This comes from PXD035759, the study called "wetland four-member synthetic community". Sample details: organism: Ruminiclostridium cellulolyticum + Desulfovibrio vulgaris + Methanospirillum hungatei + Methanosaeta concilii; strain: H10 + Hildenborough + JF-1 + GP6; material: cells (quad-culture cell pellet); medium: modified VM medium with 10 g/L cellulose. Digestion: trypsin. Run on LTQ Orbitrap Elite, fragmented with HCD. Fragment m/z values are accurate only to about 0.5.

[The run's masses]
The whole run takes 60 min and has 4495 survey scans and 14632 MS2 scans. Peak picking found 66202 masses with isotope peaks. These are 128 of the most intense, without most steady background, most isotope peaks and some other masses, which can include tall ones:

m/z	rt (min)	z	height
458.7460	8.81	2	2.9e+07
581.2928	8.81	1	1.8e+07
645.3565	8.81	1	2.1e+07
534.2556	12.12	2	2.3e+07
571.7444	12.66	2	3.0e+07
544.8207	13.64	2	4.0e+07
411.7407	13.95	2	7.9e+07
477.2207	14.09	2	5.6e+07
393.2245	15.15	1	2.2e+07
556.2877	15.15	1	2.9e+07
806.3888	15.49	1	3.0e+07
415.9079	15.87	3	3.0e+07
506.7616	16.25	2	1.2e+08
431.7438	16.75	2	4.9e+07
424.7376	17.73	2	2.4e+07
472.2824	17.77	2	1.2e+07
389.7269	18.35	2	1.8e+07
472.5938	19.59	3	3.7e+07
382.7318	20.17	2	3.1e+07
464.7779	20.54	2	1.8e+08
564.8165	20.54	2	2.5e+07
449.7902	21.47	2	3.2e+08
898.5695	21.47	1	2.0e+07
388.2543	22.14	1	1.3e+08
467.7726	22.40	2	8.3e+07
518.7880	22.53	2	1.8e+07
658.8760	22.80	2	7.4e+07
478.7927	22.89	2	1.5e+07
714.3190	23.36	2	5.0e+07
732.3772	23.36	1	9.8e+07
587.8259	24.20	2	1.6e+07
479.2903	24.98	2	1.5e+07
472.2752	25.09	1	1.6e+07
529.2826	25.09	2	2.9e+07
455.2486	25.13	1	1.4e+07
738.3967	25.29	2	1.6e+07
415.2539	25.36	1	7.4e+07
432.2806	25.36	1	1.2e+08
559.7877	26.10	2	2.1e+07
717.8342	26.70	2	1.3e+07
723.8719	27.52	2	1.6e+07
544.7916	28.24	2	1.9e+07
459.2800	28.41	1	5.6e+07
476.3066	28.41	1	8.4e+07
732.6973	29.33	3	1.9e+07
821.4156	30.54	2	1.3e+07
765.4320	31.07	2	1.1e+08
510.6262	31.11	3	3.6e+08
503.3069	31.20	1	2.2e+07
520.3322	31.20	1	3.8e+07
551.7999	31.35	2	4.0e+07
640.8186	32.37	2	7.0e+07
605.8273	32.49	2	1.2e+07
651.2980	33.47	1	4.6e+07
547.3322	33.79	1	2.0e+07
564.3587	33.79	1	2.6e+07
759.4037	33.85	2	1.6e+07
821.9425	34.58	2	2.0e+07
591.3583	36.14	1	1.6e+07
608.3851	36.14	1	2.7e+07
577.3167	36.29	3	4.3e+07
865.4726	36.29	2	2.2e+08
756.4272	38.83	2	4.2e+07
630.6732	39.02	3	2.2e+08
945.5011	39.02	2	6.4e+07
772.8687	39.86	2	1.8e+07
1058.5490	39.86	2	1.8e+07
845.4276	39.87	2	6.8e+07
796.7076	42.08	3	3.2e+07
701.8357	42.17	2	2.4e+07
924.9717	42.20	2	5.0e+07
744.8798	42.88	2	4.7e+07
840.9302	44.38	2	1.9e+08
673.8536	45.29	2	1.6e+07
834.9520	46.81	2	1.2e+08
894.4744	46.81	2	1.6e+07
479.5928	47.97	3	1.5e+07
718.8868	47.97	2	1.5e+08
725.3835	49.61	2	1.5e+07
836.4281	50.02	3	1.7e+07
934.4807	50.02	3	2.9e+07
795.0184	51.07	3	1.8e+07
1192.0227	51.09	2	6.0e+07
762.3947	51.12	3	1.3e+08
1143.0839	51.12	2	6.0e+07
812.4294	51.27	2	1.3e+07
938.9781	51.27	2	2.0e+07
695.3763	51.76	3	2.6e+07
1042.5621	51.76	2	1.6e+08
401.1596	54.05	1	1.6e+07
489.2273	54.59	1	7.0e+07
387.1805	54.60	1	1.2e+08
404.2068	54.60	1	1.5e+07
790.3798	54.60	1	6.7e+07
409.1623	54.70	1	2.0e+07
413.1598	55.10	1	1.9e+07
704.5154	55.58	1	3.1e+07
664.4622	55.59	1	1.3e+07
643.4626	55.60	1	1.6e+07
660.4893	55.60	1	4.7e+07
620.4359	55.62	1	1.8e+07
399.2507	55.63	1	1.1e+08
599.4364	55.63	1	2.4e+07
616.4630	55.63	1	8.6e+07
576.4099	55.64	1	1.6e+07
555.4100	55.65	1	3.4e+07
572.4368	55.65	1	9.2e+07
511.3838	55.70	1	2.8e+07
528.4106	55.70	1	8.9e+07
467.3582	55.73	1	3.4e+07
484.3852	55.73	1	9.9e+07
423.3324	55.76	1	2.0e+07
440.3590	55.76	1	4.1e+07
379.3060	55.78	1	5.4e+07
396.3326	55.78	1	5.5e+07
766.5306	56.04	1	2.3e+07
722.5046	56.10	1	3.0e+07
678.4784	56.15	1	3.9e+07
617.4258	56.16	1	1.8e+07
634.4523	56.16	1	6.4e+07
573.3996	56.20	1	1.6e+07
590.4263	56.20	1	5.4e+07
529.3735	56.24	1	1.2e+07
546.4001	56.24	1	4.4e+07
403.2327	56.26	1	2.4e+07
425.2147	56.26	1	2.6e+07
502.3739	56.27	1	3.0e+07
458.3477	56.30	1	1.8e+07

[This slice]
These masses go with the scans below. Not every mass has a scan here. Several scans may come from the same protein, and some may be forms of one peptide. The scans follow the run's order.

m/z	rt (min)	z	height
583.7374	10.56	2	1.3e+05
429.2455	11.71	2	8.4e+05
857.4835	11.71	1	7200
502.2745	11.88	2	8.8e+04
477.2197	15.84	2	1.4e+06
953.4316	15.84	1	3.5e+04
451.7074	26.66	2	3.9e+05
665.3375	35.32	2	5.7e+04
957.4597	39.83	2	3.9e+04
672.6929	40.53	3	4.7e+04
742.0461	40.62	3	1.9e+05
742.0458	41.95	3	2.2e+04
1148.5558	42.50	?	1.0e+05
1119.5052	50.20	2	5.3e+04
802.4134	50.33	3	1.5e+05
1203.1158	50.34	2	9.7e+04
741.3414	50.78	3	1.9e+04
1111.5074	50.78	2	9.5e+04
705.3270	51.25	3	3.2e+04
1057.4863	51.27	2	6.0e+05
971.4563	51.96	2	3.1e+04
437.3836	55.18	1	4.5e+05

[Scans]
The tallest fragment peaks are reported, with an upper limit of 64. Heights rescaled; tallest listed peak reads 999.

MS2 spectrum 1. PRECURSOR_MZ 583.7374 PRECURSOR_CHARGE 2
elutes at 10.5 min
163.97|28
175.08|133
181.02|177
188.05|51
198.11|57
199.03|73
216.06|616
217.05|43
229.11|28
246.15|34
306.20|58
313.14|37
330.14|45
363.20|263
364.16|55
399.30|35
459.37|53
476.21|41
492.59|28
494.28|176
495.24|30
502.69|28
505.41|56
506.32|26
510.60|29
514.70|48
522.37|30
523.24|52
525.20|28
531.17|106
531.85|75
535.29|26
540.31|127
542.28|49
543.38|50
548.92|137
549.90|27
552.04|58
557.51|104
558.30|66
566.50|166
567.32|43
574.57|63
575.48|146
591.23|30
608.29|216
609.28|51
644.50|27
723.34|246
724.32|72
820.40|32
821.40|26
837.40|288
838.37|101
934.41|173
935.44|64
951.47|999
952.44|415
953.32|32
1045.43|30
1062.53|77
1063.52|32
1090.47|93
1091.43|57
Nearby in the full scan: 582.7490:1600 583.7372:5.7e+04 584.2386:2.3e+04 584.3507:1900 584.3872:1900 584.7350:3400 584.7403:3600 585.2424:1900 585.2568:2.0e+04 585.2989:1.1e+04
Fragment ions: 175.08 -> y1, 306.20 -> y2, 363.20 -> y3, 494.28 -> y4, 608.29 -> y5, 723.34 -> y6, 837.40 -> y7, 951.47 -> y8, 540.31 -> y9 2+, 216.06 -> b2, 330.14 -> b3, 591.23 -> y5-NH3, 820.40 -> y7-NH3, 934.41 -> y8-NH3, 1062.53 -> y9-NH3, 198.11 -> b2-H2O, 199.03 -> b2-NH3, 313.14 -> b3-NH3, 542.28 -> b5-NH3, 188.05 -> a2, 531.17 -> y9-H2O 2+ or a5, 364.16 -> y3 iso1, 495.24 -> y4 iso1, 609.28 -> y5 iso1, 724.32 -> y6 iso1, 838.37 -> y7 iso1, 935.44 -> y8-NH3 iso1, 952.44 -> y8 iso1, 1063.52 -> y9-NH3 iso1
Peptide call: SQNNDNMGMR (very strong, 99%)

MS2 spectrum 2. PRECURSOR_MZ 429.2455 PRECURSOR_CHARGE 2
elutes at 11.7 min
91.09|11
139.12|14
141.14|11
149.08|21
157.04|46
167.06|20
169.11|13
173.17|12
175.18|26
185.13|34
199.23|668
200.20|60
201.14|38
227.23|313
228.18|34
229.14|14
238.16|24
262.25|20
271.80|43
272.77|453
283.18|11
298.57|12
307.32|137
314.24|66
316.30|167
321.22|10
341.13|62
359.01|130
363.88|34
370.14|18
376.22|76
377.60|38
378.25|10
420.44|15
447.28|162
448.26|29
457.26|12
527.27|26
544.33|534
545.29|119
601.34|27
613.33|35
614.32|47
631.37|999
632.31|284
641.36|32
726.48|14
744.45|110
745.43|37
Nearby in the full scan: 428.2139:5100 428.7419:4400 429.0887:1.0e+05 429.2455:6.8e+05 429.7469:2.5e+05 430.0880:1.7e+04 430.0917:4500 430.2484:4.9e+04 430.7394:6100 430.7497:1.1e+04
Fragment ions: 175.18 -> y1, 376.22 -> y3, 447.28 -> y4, 544.33 -> y5, 272.77 -> y5 2+, 631.37 -> y6, 316.30 -> y6 2+, 744.45 -> y7, 227.23 -> b2, 314.24 -> b3, 527.27 -> y5-NH3, 613.33 -> y6-H2O, 614.32 -> y6-NH3, 307.32 -> y6-H2O 2+, 199.23 -> a2, 448.26 -> y4 iso1, 545.29 -> y5 iso1, 632.31 -> y6 iso1, 745.43 -> y7 iso1
Peptide call: LLSPANSR (very strong, 99%)

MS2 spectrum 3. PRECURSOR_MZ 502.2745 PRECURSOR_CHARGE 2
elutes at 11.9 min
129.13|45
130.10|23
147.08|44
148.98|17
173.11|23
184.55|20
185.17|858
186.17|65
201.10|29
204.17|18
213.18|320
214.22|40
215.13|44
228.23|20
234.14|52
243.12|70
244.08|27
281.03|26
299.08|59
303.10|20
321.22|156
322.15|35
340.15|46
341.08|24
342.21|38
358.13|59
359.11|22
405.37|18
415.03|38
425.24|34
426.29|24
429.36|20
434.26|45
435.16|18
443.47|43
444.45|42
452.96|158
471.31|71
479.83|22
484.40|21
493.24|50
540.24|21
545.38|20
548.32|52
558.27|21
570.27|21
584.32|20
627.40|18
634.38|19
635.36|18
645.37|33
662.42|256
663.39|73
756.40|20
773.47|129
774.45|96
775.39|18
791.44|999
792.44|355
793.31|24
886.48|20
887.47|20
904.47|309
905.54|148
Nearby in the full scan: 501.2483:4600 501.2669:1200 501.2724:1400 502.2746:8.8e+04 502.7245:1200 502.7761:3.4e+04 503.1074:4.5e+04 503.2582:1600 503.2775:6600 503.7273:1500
Fragment ions: 147.08 -> y1, 234.14 -> y2, 321.22 -> y3, 434.26 -> y4, 548.32 -> y5, 662.42 -> y6, 791.44 -> y7, 904.47 -> y8, 452.96 -> y8 2+, 213.18 -> b2, 342.21 -> b3, 570.27 -> b5, 129.13 -> y1-H2O, 303.10 -> y3-H2O, 645.37 -> y6-NH3, 773.47 -> y7-H2O, 886.48 -> y8-H2O, 887.47 -> y8-NH3, 185.17 -> a2, 493.24 -> prec-H2O 2+, 435.16 -> y4 iso1, 663.39 -> y6 iso1, 792.44 -> y7 iso1, 905.54 -> y8 iso1
Peptide call: VLENNISSK (very strong, 99%)

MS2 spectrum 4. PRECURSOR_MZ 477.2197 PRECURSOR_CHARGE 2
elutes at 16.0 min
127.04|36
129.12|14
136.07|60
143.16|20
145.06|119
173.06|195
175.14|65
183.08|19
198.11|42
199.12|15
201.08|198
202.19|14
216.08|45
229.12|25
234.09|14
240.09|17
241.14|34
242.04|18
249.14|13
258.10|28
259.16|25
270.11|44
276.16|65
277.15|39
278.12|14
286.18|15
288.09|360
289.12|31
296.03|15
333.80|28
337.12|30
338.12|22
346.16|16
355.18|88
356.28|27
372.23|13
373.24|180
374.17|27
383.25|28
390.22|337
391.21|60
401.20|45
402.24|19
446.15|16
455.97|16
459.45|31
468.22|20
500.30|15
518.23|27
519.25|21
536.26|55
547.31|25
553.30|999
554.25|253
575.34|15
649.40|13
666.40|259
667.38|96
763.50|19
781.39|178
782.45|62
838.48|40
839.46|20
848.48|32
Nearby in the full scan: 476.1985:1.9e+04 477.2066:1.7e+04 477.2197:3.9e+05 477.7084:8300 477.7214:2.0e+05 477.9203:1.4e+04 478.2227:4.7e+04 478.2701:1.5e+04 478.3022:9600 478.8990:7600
Fragment ions: 175.14 -> y1, 276.16 -> y2, 390.22 -> y3, 553.30 -> y4, 666.40 -> y5, 333.80 -> y5 2+, 781.39 -> y6, 838.48 -> y7, 173.06 -> b2, 288.09 -> b3, 401.20 -> b4, 258.10 -> y2-H2O, 270.11 -> b3-H2O, 383.25 -> b4-H2O, 145.06 -> a2, 373.24 -> y3-NH3 or a4, 468.22 -> prec-H2O 2+, 136.07 -> imm Y, 554.25 -> y4 iso1, 667.38 -> y5 iso1, 782.45 -> y6 iso1, 839.46 -> y7 iso1
Peptide call: DGDLYNTR (very strong, 99%)

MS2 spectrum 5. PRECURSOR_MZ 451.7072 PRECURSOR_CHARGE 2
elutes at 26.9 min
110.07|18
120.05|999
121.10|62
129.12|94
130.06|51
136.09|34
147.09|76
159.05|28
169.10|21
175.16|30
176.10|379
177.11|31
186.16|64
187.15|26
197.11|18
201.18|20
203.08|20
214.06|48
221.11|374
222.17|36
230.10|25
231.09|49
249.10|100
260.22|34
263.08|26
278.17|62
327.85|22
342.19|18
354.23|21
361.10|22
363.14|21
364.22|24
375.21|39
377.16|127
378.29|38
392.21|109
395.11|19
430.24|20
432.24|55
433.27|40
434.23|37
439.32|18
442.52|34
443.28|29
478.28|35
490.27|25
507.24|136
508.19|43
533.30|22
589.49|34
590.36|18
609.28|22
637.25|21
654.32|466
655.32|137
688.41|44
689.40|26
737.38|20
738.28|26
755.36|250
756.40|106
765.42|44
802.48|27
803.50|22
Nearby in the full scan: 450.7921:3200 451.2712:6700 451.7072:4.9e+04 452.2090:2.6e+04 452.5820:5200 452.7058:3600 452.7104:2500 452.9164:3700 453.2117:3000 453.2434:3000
Fragment ions: 147.09 -> y1, 278.17 -> y2, 392.21 -> y3, 507.24 -> y4, 654.32 -> y5, 755.36 -> y6, 249.10 -> b2, 129.12 -> y1-H2O, 260.22 -> y2-H2O, 375.21 -> y3-NH3, 490.27 -> y4-NH3, 637.25 -> y5-NH3, 737.38 -> y6-H2O, 231.09 -> b2-H2O, 221.11 -> a2, 508.19 -> y4 iso1, 655.32 -> y5 iso1
Peptide call: FTFDNMK (very strong, 99%)

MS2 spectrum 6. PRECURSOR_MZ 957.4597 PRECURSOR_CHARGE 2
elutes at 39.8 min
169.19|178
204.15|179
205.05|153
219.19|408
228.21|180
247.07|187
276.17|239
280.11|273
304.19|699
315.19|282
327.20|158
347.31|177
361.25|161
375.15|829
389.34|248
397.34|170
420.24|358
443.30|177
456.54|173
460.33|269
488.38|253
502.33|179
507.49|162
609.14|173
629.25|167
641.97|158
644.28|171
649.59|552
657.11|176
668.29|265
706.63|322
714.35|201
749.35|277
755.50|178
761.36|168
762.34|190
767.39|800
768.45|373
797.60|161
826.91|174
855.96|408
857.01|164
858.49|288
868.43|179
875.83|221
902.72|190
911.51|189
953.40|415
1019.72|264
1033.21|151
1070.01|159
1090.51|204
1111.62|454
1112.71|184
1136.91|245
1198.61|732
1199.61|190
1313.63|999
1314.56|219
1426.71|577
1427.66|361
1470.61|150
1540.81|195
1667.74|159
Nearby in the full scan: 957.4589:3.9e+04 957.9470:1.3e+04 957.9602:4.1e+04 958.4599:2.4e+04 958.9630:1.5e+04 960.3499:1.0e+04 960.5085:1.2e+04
Fragment ions: 204.15 -> y2, 420.24 -> y4, 767.39 -> y7, 953.40 -> y9, 1111.62 -> y11, 1198.61 -> y12, 1313.63 -> y13, 1426.71 -> y14, 1667.74 -> y17, 247.07 -> b2, 304.19 -> b3, 375.15 -> b4, 488.38 -> b5, 315.19 -> y3-H2O, 749.35 -> y7-H2O, 761.36 -> y15-H2O 2+, 219.19 -> a2, 276.17 -> a3, 347.31 -> a4, 460.33 -> a5, 768.45 -> y7 iso1, 1112.71 -> y11 iso1, 1199.61 -> y12 iso1, 1314.56 -> y13 iso1, 1427.66 -> y14 iso1
Peptide call: VFGAILDSGTGEPYSSEGK (very strong, 99%)

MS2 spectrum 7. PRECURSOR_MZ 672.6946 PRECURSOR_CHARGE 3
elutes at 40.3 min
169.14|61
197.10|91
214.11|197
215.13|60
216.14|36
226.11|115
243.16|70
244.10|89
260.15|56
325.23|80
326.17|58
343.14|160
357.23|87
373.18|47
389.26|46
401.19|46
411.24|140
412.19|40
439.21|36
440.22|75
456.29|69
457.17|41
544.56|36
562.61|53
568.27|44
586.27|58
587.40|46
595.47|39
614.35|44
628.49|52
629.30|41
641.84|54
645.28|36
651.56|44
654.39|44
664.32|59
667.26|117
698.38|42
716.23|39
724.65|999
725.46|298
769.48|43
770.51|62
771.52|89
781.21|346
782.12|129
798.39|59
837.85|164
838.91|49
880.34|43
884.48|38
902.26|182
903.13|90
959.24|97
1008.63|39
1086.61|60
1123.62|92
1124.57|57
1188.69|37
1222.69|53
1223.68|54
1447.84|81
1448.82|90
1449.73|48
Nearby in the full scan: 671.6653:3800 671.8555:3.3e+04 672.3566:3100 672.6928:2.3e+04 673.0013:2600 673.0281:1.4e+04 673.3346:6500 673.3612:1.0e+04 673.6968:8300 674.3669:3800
Fragment ions: 260.15 -> y2, 389.26 -> y3, 880.34 -> y7, 1123.62 -> y9, 562.61 -> y9 2+, 1222.69 -> y10, 1447.84 -> y12, 724.65 -> y12 2+, 781.21 -> y13 2+, 837.85 -> y14 2+, 902.26 -> y15 2+, 959.24 -> y16 2+, 214.11 -> b2, 343.14 -> b3, 456.29 -> b4, 243.16 -> y2-NH3, 197.10 -> b2-NH3, 325.23 -> b3-H2O, 439.21 -> b4-NH3, 698.38 -> b12-H2O 2+, 1124.57 -> y9 iso1, 1448.82 -> y12 iso1
Peptide call: VNEIIPQVDKNYVDEIK (very strong, 98%)

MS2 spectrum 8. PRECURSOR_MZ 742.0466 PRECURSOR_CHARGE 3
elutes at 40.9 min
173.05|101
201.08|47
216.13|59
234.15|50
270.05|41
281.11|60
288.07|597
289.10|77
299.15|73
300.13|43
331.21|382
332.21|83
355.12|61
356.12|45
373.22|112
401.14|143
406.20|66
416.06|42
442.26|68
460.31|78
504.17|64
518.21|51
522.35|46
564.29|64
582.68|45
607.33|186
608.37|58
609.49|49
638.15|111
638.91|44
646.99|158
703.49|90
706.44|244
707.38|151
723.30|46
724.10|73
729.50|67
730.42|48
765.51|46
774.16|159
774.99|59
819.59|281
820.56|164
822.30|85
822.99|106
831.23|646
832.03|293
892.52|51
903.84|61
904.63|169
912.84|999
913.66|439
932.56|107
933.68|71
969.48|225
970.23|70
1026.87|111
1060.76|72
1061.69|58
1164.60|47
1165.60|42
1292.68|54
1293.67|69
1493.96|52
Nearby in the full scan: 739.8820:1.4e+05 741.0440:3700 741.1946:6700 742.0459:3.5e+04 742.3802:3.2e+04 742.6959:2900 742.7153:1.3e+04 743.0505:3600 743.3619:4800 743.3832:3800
Relative to scan 4, this peptide measures about 1270.69 Da heavier. Recurring here: that scan's b2, b3 and b4. Shifted by that mass, divided by the ion's charge: scan 4's y5 2+ to 969.48 (y16 2+ here).
Fragment ions: 234.15 -> y2, 331.21 -> y3, 460.31 -> y4, 607.33 -> y5, 706.44 -> y6, 819.59 -> y7, 932.56 -> y8, 1060.76 -> y9, 774.16 -> y13 2+, 831.23 -> y14 2+, 912.84 -> y15 2+, 969.48 -> y16 2+, 1026.87 -> y17 2+, 173.05 -> b2, 288.07 -> b3, 401.14 -> b4, 564.29 -> b5, 1164.60 -> b10, 1292.68 -> b11, 646.99 -> b11 2+, 703.49 -> b12 2+, 216.13 -> y2-H2O, 442.26 -> y4-H2O, 270.05 -> b3-H2O, 373.22 -> a4, 638.15 -> b11-H2O 2+ or b11-NH3 2+, 822.30 -> y14-H2O 2+ or y14-NH3 2+, 608.37 -> y5 iso1, 820.56 -> y7 iso1, 933.68 -> y8 iso1, 1061.69 -> y9 iso1, 1165.60 -> b10 iso1
Peptide call: DGDLYNTRTQQIIVFEPSK (very strong, 99%)

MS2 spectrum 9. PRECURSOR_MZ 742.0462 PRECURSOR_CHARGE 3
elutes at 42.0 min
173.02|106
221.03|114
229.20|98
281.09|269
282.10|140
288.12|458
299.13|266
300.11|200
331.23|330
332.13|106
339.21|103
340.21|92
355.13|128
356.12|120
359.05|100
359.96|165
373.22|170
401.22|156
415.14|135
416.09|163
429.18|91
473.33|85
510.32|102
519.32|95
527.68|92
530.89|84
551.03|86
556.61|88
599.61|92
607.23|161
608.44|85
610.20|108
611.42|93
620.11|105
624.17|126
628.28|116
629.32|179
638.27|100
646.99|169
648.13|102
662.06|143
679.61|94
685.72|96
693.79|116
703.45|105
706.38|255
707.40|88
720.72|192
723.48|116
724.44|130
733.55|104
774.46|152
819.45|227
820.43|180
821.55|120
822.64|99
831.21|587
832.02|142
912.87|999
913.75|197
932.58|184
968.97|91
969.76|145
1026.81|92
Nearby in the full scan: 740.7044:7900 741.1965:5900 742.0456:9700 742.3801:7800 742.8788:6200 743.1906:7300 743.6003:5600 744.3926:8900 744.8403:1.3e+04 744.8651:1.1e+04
The same precursor as scan 8. Recurring here: scan 8's y3, y5, y6, y7, y8, y14 2+, y15 2+ and y17 2+.
Fragment ions: 331.23 -> y3, 607.23 -> y5, 706.38 -> y6, 819.45 -> y7, 932.58 -> y8, 530.89 -> y9 2+, 723.48 -> y12 2+, 831.21 -> y14 2+, 912.87 -> y15 2+, 968.97 -> y16 2+, 1026.81 -> y17 2+, 173.02 -> b2, 288.12 -> b3, 401.22 -> b4, 646.99 -> b11 2+, 703.45 -> b12 2+, 373.22 -> a4, 707.40 -> y6 iso1
Peptide call: DGDLYNTRTQQIIVFEPSK (very strong, 99%)

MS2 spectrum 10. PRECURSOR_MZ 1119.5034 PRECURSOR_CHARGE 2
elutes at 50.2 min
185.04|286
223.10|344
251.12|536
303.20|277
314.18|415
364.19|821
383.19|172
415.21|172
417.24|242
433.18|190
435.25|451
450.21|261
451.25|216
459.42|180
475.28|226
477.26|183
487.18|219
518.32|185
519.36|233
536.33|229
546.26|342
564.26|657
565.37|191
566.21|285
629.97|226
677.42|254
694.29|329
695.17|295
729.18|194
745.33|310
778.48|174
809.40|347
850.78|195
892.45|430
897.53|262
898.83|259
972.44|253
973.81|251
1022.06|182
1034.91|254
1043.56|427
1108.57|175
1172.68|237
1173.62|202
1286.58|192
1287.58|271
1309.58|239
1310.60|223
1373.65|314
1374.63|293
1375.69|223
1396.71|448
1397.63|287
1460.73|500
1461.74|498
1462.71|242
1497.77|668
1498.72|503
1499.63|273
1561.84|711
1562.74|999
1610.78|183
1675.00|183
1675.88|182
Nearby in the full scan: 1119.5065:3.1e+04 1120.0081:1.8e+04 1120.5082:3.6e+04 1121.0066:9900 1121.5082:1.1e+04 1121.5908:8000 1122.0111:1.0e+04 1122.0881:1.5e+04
Fragment ions: 303.20 -> y2, 450.21 -> y3, 694.29 -> y5, 809.40 -> y6, 972.44 -> y7, 1043.56 -> y8, 1172.68 -> y9, 1286.58 -> y10, 1373.65 -> y11, 1460.73 -> y12, 1561.84 -> y13, 251.12 -> b2, 364.19 -> b3, 435.25 -> b4, 564.26 -> b5, 677.42 -> b6, 778.48 -> b7, 433.18 -> y3-NH3, 417.24 -> b4-H2O, 546.26 -> b5-H2O, 223.10 -> a2, 536.33 -> a5, 565.37 -> b5 iso1, 1173.62 -> y9 iso1, 1374.63 -> y11 iso1, 1461.74 -> y12 iso1
Peptide call: SYLAEITSSNEAYDLMM[Oxidation]QR (strong, 90%) / SYLAEITSSNEAYDLM[Oxidation]MQR (very weak, 5%)
Localization is not certain.

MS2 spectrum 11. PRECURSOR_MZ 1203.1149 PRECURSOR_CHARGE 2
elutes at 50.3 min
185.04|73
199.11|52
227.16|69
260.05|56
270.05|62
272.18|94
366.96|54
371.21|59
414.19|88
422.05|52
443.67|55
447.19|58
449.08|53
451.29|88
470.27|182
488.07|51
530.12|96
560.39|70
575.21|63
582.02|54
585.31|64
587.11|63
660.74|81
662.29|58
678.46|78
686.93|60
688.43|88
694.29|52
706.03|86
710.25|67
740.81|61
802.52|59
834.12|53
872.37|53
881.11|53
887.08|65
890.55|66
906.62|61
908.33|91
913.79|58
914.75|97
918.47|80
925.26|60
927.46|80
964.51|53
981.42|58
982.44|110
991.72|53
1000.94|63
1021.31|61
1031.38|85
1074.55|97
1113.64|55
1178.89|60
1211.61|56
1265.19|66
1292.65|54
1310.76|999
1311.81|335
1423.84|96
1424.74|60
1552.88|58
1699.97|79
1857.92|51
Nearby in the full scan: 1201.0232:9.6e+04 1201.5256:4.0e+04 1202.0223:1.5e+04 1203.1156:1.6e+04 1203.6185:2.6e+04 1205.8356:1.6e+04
Fragment ions: 272.18 -> y2, 371.21 -> y3, 470.27 -> y4, 585.31 -> y5, 1310.76 -> y12, 1423.84 -> y13, 1552.88 -> y14, 1699.97 -> y15, 1857.92 -> y17, 227.16 -> b2, 982.44 -> b9, 1292.65 -> y12-H2O, 688.43 -> b7-H2O, 964.51 -> b9-H2O, 199.11 -> a2, 678.46 -> a7, 1311.81 -> y12 iso1, 1424.74 -> y13 iso1
Peptide call: LLYSAGTM[Oxidation]EIPEGSEIIDVVPR (very strong, 99%)

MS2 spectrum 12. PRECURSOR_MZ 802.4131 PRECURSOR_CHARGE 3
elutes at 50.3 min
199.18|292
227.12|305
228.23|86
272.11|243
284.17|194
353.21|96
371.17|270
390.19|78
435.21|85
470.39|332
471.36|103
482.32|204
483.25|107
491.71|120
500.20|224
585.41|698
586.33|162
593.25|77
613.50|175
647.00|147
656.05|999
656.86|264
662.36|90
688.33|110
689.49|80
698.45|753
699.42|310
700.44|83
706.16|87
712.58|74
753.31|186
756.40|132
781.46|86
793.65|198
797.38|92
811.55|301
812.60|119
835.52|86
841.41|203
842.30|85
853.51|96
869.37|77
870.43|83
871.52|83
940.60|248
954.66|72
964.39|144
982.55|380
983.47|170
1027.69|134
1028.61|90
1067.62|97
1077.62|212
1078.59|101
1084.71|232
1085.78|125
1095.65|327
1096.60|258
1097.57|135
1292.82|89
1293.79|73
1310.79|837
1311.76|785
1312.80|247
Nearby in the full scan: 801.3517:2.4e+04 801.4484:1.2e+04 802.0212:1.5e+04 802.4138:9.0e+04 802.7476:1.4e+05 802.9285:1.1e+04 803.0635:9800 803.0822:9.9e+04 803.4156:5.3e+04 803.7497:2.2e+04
Same neutral mass as scan 11, in a different charge state and at about the same time. Recurring here: scan 11's b2, b9, y2, y3, y4, y5 and y12.
Fragment ions: 272.11 -> y2, 371.17 -> y3, 470.39 -> y4, 585.41 -> y5, 698.45 -> y6, 811.55 -> y7, 940.60 -> y8, 1027.69 -> y9, 1084.71 -> y10, 1310.79 -> y12, 656.05 -> y12 2+, 712.58 -> y13 2+, 227.12 -> b2, 390.19 -> b3, 853.51 -> b8, 982.55 -> b9, 1095.65 -> b10, 793.65 -> y7-H2O, 647.00 -> y12-H2O 2+, 688.33 -> b7-H2O, 835.52 -> b8-H2O, 1077.62 -> b10-H2O, 199.18 -> a2, 954.66 -> a9, 471.36 -> y4 iso1, 586.33 -> y5 iso1, 699.42 -> y6 iso1, 812.60 -> y7 iso1, 983.47 -> b9 iso1, 1028.61 -> y9 iso1, 1078.59 -> b10-H2O iso1, 1085.78 -> y10 iso1, 1096.60 -> b10 iso1, 1311.76 -> y12 iso1
Peptide call: LLYSAGTM[Oxidation]EIPEGSEIIDVVPR (very strong, 99%)

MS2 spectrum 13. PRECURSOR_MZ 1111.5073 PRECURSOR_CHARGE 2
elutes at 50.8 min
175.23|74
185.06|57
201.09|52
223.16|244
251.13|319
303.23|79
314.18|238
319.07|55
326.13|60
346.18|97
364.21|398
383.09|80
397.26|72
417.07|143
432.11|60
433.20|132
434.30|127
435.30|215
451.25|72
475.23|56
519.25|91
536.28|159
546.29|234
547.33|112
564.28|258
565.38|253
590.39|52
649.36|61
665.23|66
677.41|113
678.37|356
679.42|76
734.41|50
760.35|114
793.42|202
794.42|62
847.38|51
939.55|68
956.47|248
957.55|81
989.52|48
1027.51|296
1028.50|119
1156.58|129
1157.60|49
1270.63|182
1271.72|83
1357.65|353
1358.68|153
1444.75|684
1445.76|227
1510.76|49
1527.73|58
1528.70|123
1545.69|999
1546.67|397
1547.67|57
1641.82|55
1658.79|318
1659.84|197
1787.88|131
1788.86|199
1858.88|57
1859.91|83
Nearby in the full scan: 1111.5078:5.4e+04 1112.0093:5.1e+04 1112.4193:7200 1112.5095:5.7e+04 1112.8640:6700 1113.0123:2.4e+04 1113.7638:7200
Compared with scan 10, the neutral mass is about 15.99 Da lighter. Recurring here: scan 10's b2, b3, b4, b5, b6 and y2. Shifted by that mass: that scan's y3 to 434.30, y5 to 678.37, y6 to 793.42, y7 to 956.47, y8 to 1027.51.
Fragment ions: 175.23 -> y1, 303.23 -> y2, 434.30 -> y3, 678.37 -> y5, 793.42 -> y6, 956.47 -> y7, 1027.51 -> y8, 1156.58 -> y9, 1270.63 -> y10, 1357.65 -> y11, 1444.75 -> y12, 1545.69 -> y13, 1658.79 -> y14, 1787.88 -> y15, 1858.88 -> y16, 251.13 -> b2, 364.21 -> b3, 435.30 -> b4, 564.28 -> b5, 677.41 -> b6, 1788.86 -> b16, 939.55 -> y7-NH3, 1528.70 -> y13-NH3, 1641.82 -> y14-NH3, 346.18 -> b3-H2O, 546.29 -> b5-H2O, 760.35 -> b7-H2O, 847.38 -> b8-H2O, 223.16 -> a2, 536.28 -> a5, 649.36 -> a6, 794.42 -> y6 iso1, 957.55 -> y7 iso1, 1028.50 -> y8 iso1, 1157.60 -> y9 iso1, 1271.72 -> y10 iso1, 1358.68 -> y11 iso1, 1445.76 -> y12 iso1, 1546.67 -> y13 iso1, 1659.84 -> y14 iso1
Peptide call: SYLAEITSSNEAYDLMMQR (very strong, 99%)

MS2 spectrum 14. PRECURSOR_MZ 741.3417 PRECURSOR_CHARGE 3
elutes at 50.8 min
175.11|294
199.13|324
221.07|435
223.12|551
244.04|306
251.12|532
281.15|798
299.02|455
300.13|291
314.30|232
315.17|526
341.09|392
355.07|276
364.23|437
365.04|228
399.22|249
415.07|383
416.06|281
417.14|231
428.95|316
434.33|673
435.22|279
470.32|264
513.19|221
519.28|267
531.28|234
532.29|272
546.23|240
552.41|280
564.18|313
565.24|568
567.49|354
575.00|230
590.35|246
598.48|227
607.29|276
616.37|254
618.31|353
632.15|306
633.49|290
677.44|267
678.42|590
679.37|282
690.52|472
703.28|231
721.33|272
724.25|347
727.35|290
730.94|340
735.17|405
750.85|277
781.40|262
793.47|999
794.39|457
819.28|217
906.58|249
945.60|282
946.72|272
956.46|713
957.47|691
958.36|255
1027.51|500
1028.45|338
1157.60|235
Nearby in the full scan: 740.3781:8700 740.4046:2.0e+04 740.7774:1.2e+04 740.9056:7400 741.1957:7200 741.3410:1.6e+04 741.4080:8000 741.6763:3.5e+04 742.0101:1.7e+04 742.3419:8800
The same neutral mass as scan 13, at another charge and at about the same time. Shared peaks include scan 13's b5, b6, y1, y3, y5, y6, y7 and y8.
Fragment ions: 175.11 -> y1, 434.33 -> y3, 565.24 -> y4, 678.42 -> y5, 793.47 -> y6, 956.46 -> y7, 1027.51 -> y8, 251.12 -> b2, 364.23 -> b3, 564.18 -> b5, 677.44 -> b6, 598.48 -> b11 2+, 546.23 -> b5-H2O, 223.12 -> a2, 794.39 -> y6 iso1, 1028.45 -> y8 iso1
Peptide call: SYLAEITSSNEAYDLMMQR (very strong, 99%)

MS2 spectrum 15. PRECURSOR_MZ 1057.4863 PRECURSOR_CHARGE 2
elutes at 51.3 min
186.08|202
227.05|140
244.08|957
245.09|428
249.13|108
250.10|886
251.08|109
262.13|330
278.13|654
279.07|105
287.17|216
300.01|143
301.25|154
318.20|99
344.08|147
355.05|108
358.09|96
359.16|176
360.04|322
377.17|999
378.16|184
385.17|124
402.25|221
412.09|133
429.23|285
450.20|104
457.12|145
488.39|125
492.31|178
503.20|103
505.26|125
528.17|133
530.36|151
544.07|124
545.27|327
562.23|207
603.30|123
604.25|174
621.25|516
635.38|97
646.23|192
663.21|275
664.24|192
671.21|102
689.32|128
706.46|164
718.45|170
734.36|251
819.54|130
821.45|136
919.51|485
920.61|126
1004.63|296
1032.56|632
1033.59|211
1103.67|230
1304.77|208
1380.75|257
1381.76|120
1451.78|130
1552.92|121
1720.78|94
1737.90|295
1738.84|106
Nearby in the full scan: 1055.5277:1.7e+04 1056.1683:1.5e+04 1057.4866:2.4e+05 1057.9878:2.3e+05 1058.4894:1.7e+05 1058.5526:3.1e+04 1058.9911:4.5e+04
Fragment ions: 262.13 -> y2, 505.26 -> y4, 562.23 -> y5, 663.21 -> y6, 1380.75 -> y13, 278.13 -> b2, 492.31 -> b4, 621.25 -> b5, 734.36 -> b6, 919.51 -> b8, 1032.56 -> b9, 1103.67 -> b10, 1304.77 -> b12, 1451.78 -> b13, 1552.92 -> b14, 244.08 -> y2-H2O, 646.23 -> y6-NH3, 603.30 -> b5-H2O, 604.25 -> b5-NH3, 250.10 -> a2, 706.46 -> a6, 359.16 -> b3-H2O or y3-H2O, 360.04 -> b3-NH3 or y3-NH3, 377.17 -> y3 or b3, 1720.78 -> y16-NH3 or b16-NH3, 1737.90 -> b16 or y16, 920.61 -> b8 iso1, 1033.59 -> b9 iso1, 1381.76 -> y13 iso1
Peptide call: NYVDEIKGIASNFTGQDQD (very strong, 99%)

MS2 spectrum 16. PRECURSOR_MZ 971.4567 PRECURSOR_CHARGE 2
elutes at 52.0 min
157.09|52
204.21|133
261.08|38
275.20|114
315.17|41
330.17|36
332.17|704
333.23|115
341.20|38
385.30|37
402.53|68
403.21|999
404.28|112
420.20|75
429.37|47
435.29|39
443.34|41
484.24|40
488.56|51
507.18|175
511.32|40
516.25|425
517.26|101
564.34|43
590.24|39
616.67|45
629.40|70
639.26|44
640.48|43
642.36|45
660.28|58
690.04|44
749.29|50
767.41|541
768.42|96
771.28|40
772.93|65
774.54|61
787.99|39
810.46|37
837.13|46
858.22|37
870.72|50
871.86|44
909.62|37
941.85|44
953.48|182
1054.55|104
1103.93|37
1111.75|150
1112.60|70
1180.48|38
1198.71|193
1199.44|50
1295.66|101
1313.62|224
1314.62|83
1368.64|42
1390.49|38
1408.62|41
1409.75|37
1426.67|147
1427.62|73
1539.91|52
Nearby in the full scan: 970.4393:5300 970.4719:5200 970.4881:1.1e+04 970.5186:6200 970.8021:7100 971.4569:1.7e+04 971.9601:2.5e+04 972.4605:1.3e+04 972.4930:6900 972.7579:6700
Relative to scan 6, the neutral mass is about 27.99 Da heavier. Shared peaks include that scan's y2, y4, y7, y9, y12, y13 and y14. Moved by the same mass: scan 6's b2 to 275.20, b3 to 332.17, b4 to 403.21, b5 to 516.25.
Fragment ions: 204.21 -> y2, 333.23 -> y3, 420.20 -> y4, 507.18 -> y5, 767.41 -> y7, 953.48 -> y9, 1054.55 -> y10, 1198.71 -> y12, 1313.62 -> y13, 1426.67 -> y14, 1539.91 -> y15, 275.20 -> b2, 332.17 -> b3, 403.21 -> b4, 516.25 -> b5, 629.40 -> b6, 749.29 -> y7-H2O, 1180.48 -> y12-H2O, 1295.66 -> y13-H2O, 1408.62 -> y14-H2O, 385.30 -> b4-H2O, 404.28 -> b4 iso1, 517.26 -> b5 iso1, 768.42 -> y7 iso1, 1314.62 -> y13 iso1, 1427.62 -> y14 iso1
Peptide call: [Formyl]-VFGAILDSGTGEPYSSEGK (strong, 90%)

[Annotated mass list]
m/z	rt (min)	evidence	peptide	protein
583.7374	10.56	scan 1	SQNNDNMGMR	Peptidase C45 acyl-coenzyme A:6-aminopenicillanic acid acyl-transferase (B8I0W6)
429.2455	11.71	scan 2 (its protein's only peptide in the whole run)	LLSPANSR	Uncharacterized protein (B8I3Y4) (rests on one peptide)
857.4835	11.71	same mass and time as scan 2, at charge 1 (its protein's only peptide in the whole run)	LLSPANSR	Uncharacterized protein (B8I3Y4) (rests on one peptide)
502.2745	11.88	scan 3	VLENNISSK	Peptidase C45 acyl-coenzyme A:6-aminopenicillanic acid acyl-transferase (B8I0W6)
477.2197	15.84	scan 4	DGDLYNTR	Peptidase C45 acyl-coenzyme A:6-aminopenicillanic acid acyl-transferase (B8I0W6)
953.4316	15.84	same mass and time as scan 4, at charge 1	DGDLYNTR	Peptidase C45 acyl-coenzyme A:6-aminopenicillanic acid acyl-transferase (B8I0W6)
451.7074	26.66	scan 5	FTFDNMK	Peptidase C45 acyl-coenzyme A:6-aminopenicillanic acid acyl-transferase (B8I0W6)
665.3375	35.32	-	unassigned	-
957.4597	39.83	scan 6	VFGAILDSGTGEPYSSEGK	Peptidase C45 acyl-coenzyme A:6-aminopenicillanic acid acyl-transferase (B8I0W6)
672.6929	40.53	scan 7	VNEIIPQVDKNYVDEIK	Peptidase C45 acyl-coenzyme A:6-aminopenicillanic acid acyl-transferase (B8I0W6)
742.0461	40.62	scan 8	DGDLYNTRTQQIIVFEPSK	Peptidase C45 acyl-coenzyme A:6-aminopenicillanic acid acyl-transferase (B8I0W6)
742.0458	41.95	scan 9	DGDLYNTRTQQIIVFEPSK	Peptidase C45 acyl-coenzyme A:6-aminopenicillanic acid acyl-transferase (B8I0W6)
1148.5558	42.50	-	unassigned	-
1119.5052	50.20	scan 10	SYLAEITSSNEAYDLMM[Oxidation]QR (site uncertain)	Peptidase C45 acyl-coenzyme A:6-aminopenicillanic acid acyl-transferase (B8I0W6)
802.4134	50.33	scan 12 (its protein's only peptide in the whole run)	LLYSAGTM[Oxidation]EIPEGSEIIDVVPR	ftsA (rests on one peptide)
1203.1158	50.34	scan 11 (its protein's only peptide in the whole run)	LLYSAGTM[Oxidation]EIPEGSEIIDVVPR	ftsA (rests on one peptide)
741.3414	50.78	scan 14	SYLAEITSSNEAYDLMMQR	Peptidase C45 acyl-coenzyme A:6-aminopenicillanic acid acyl-transferase (B8I0W6)
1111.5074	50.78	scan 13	SYLAEITSSNEAYDLMMQR	Peptidase C45 acyl-coenzyme A:6-aminopenicillanic acid acyl-transferase (B8I0W6)
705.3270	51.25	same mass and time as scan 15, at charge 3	NYVDEIKGIASNFTGQDQD	Peptidase C45 acyl-coenzyme A:6-aminopenicillanic acid acyl-transferase (B8I0W6)
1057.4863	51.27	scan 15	NYVDEIKGIASNFTGQDQD	Peptidase C45 acyl-coenzyme A:6-aminopenicillanic acid acyl-transferase (B8I0W6)
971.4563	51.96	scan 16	[Formyl]-VFGAILDSGTGEPYSSEGK	Peptidase C45 acyl-coenzyme A:6-aminopenicillanic acid acyl-transferase (B8I0W6)
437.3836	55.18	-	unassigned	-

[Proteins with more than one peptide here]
- Scans 1, 3, 4, 5, 6, 7, 8, 9, 10, 13, 14, 15 and 16: 9 peptides of Peptidase C45 acyl-coenzyme A:6-aminopenicillanic acid acyl-transferase (Ccel_3232, B8I0W6). These scans cover residues 78-125, 162-171, 219-237, 284-292, 357-363 and 379-397 of its 424 residues.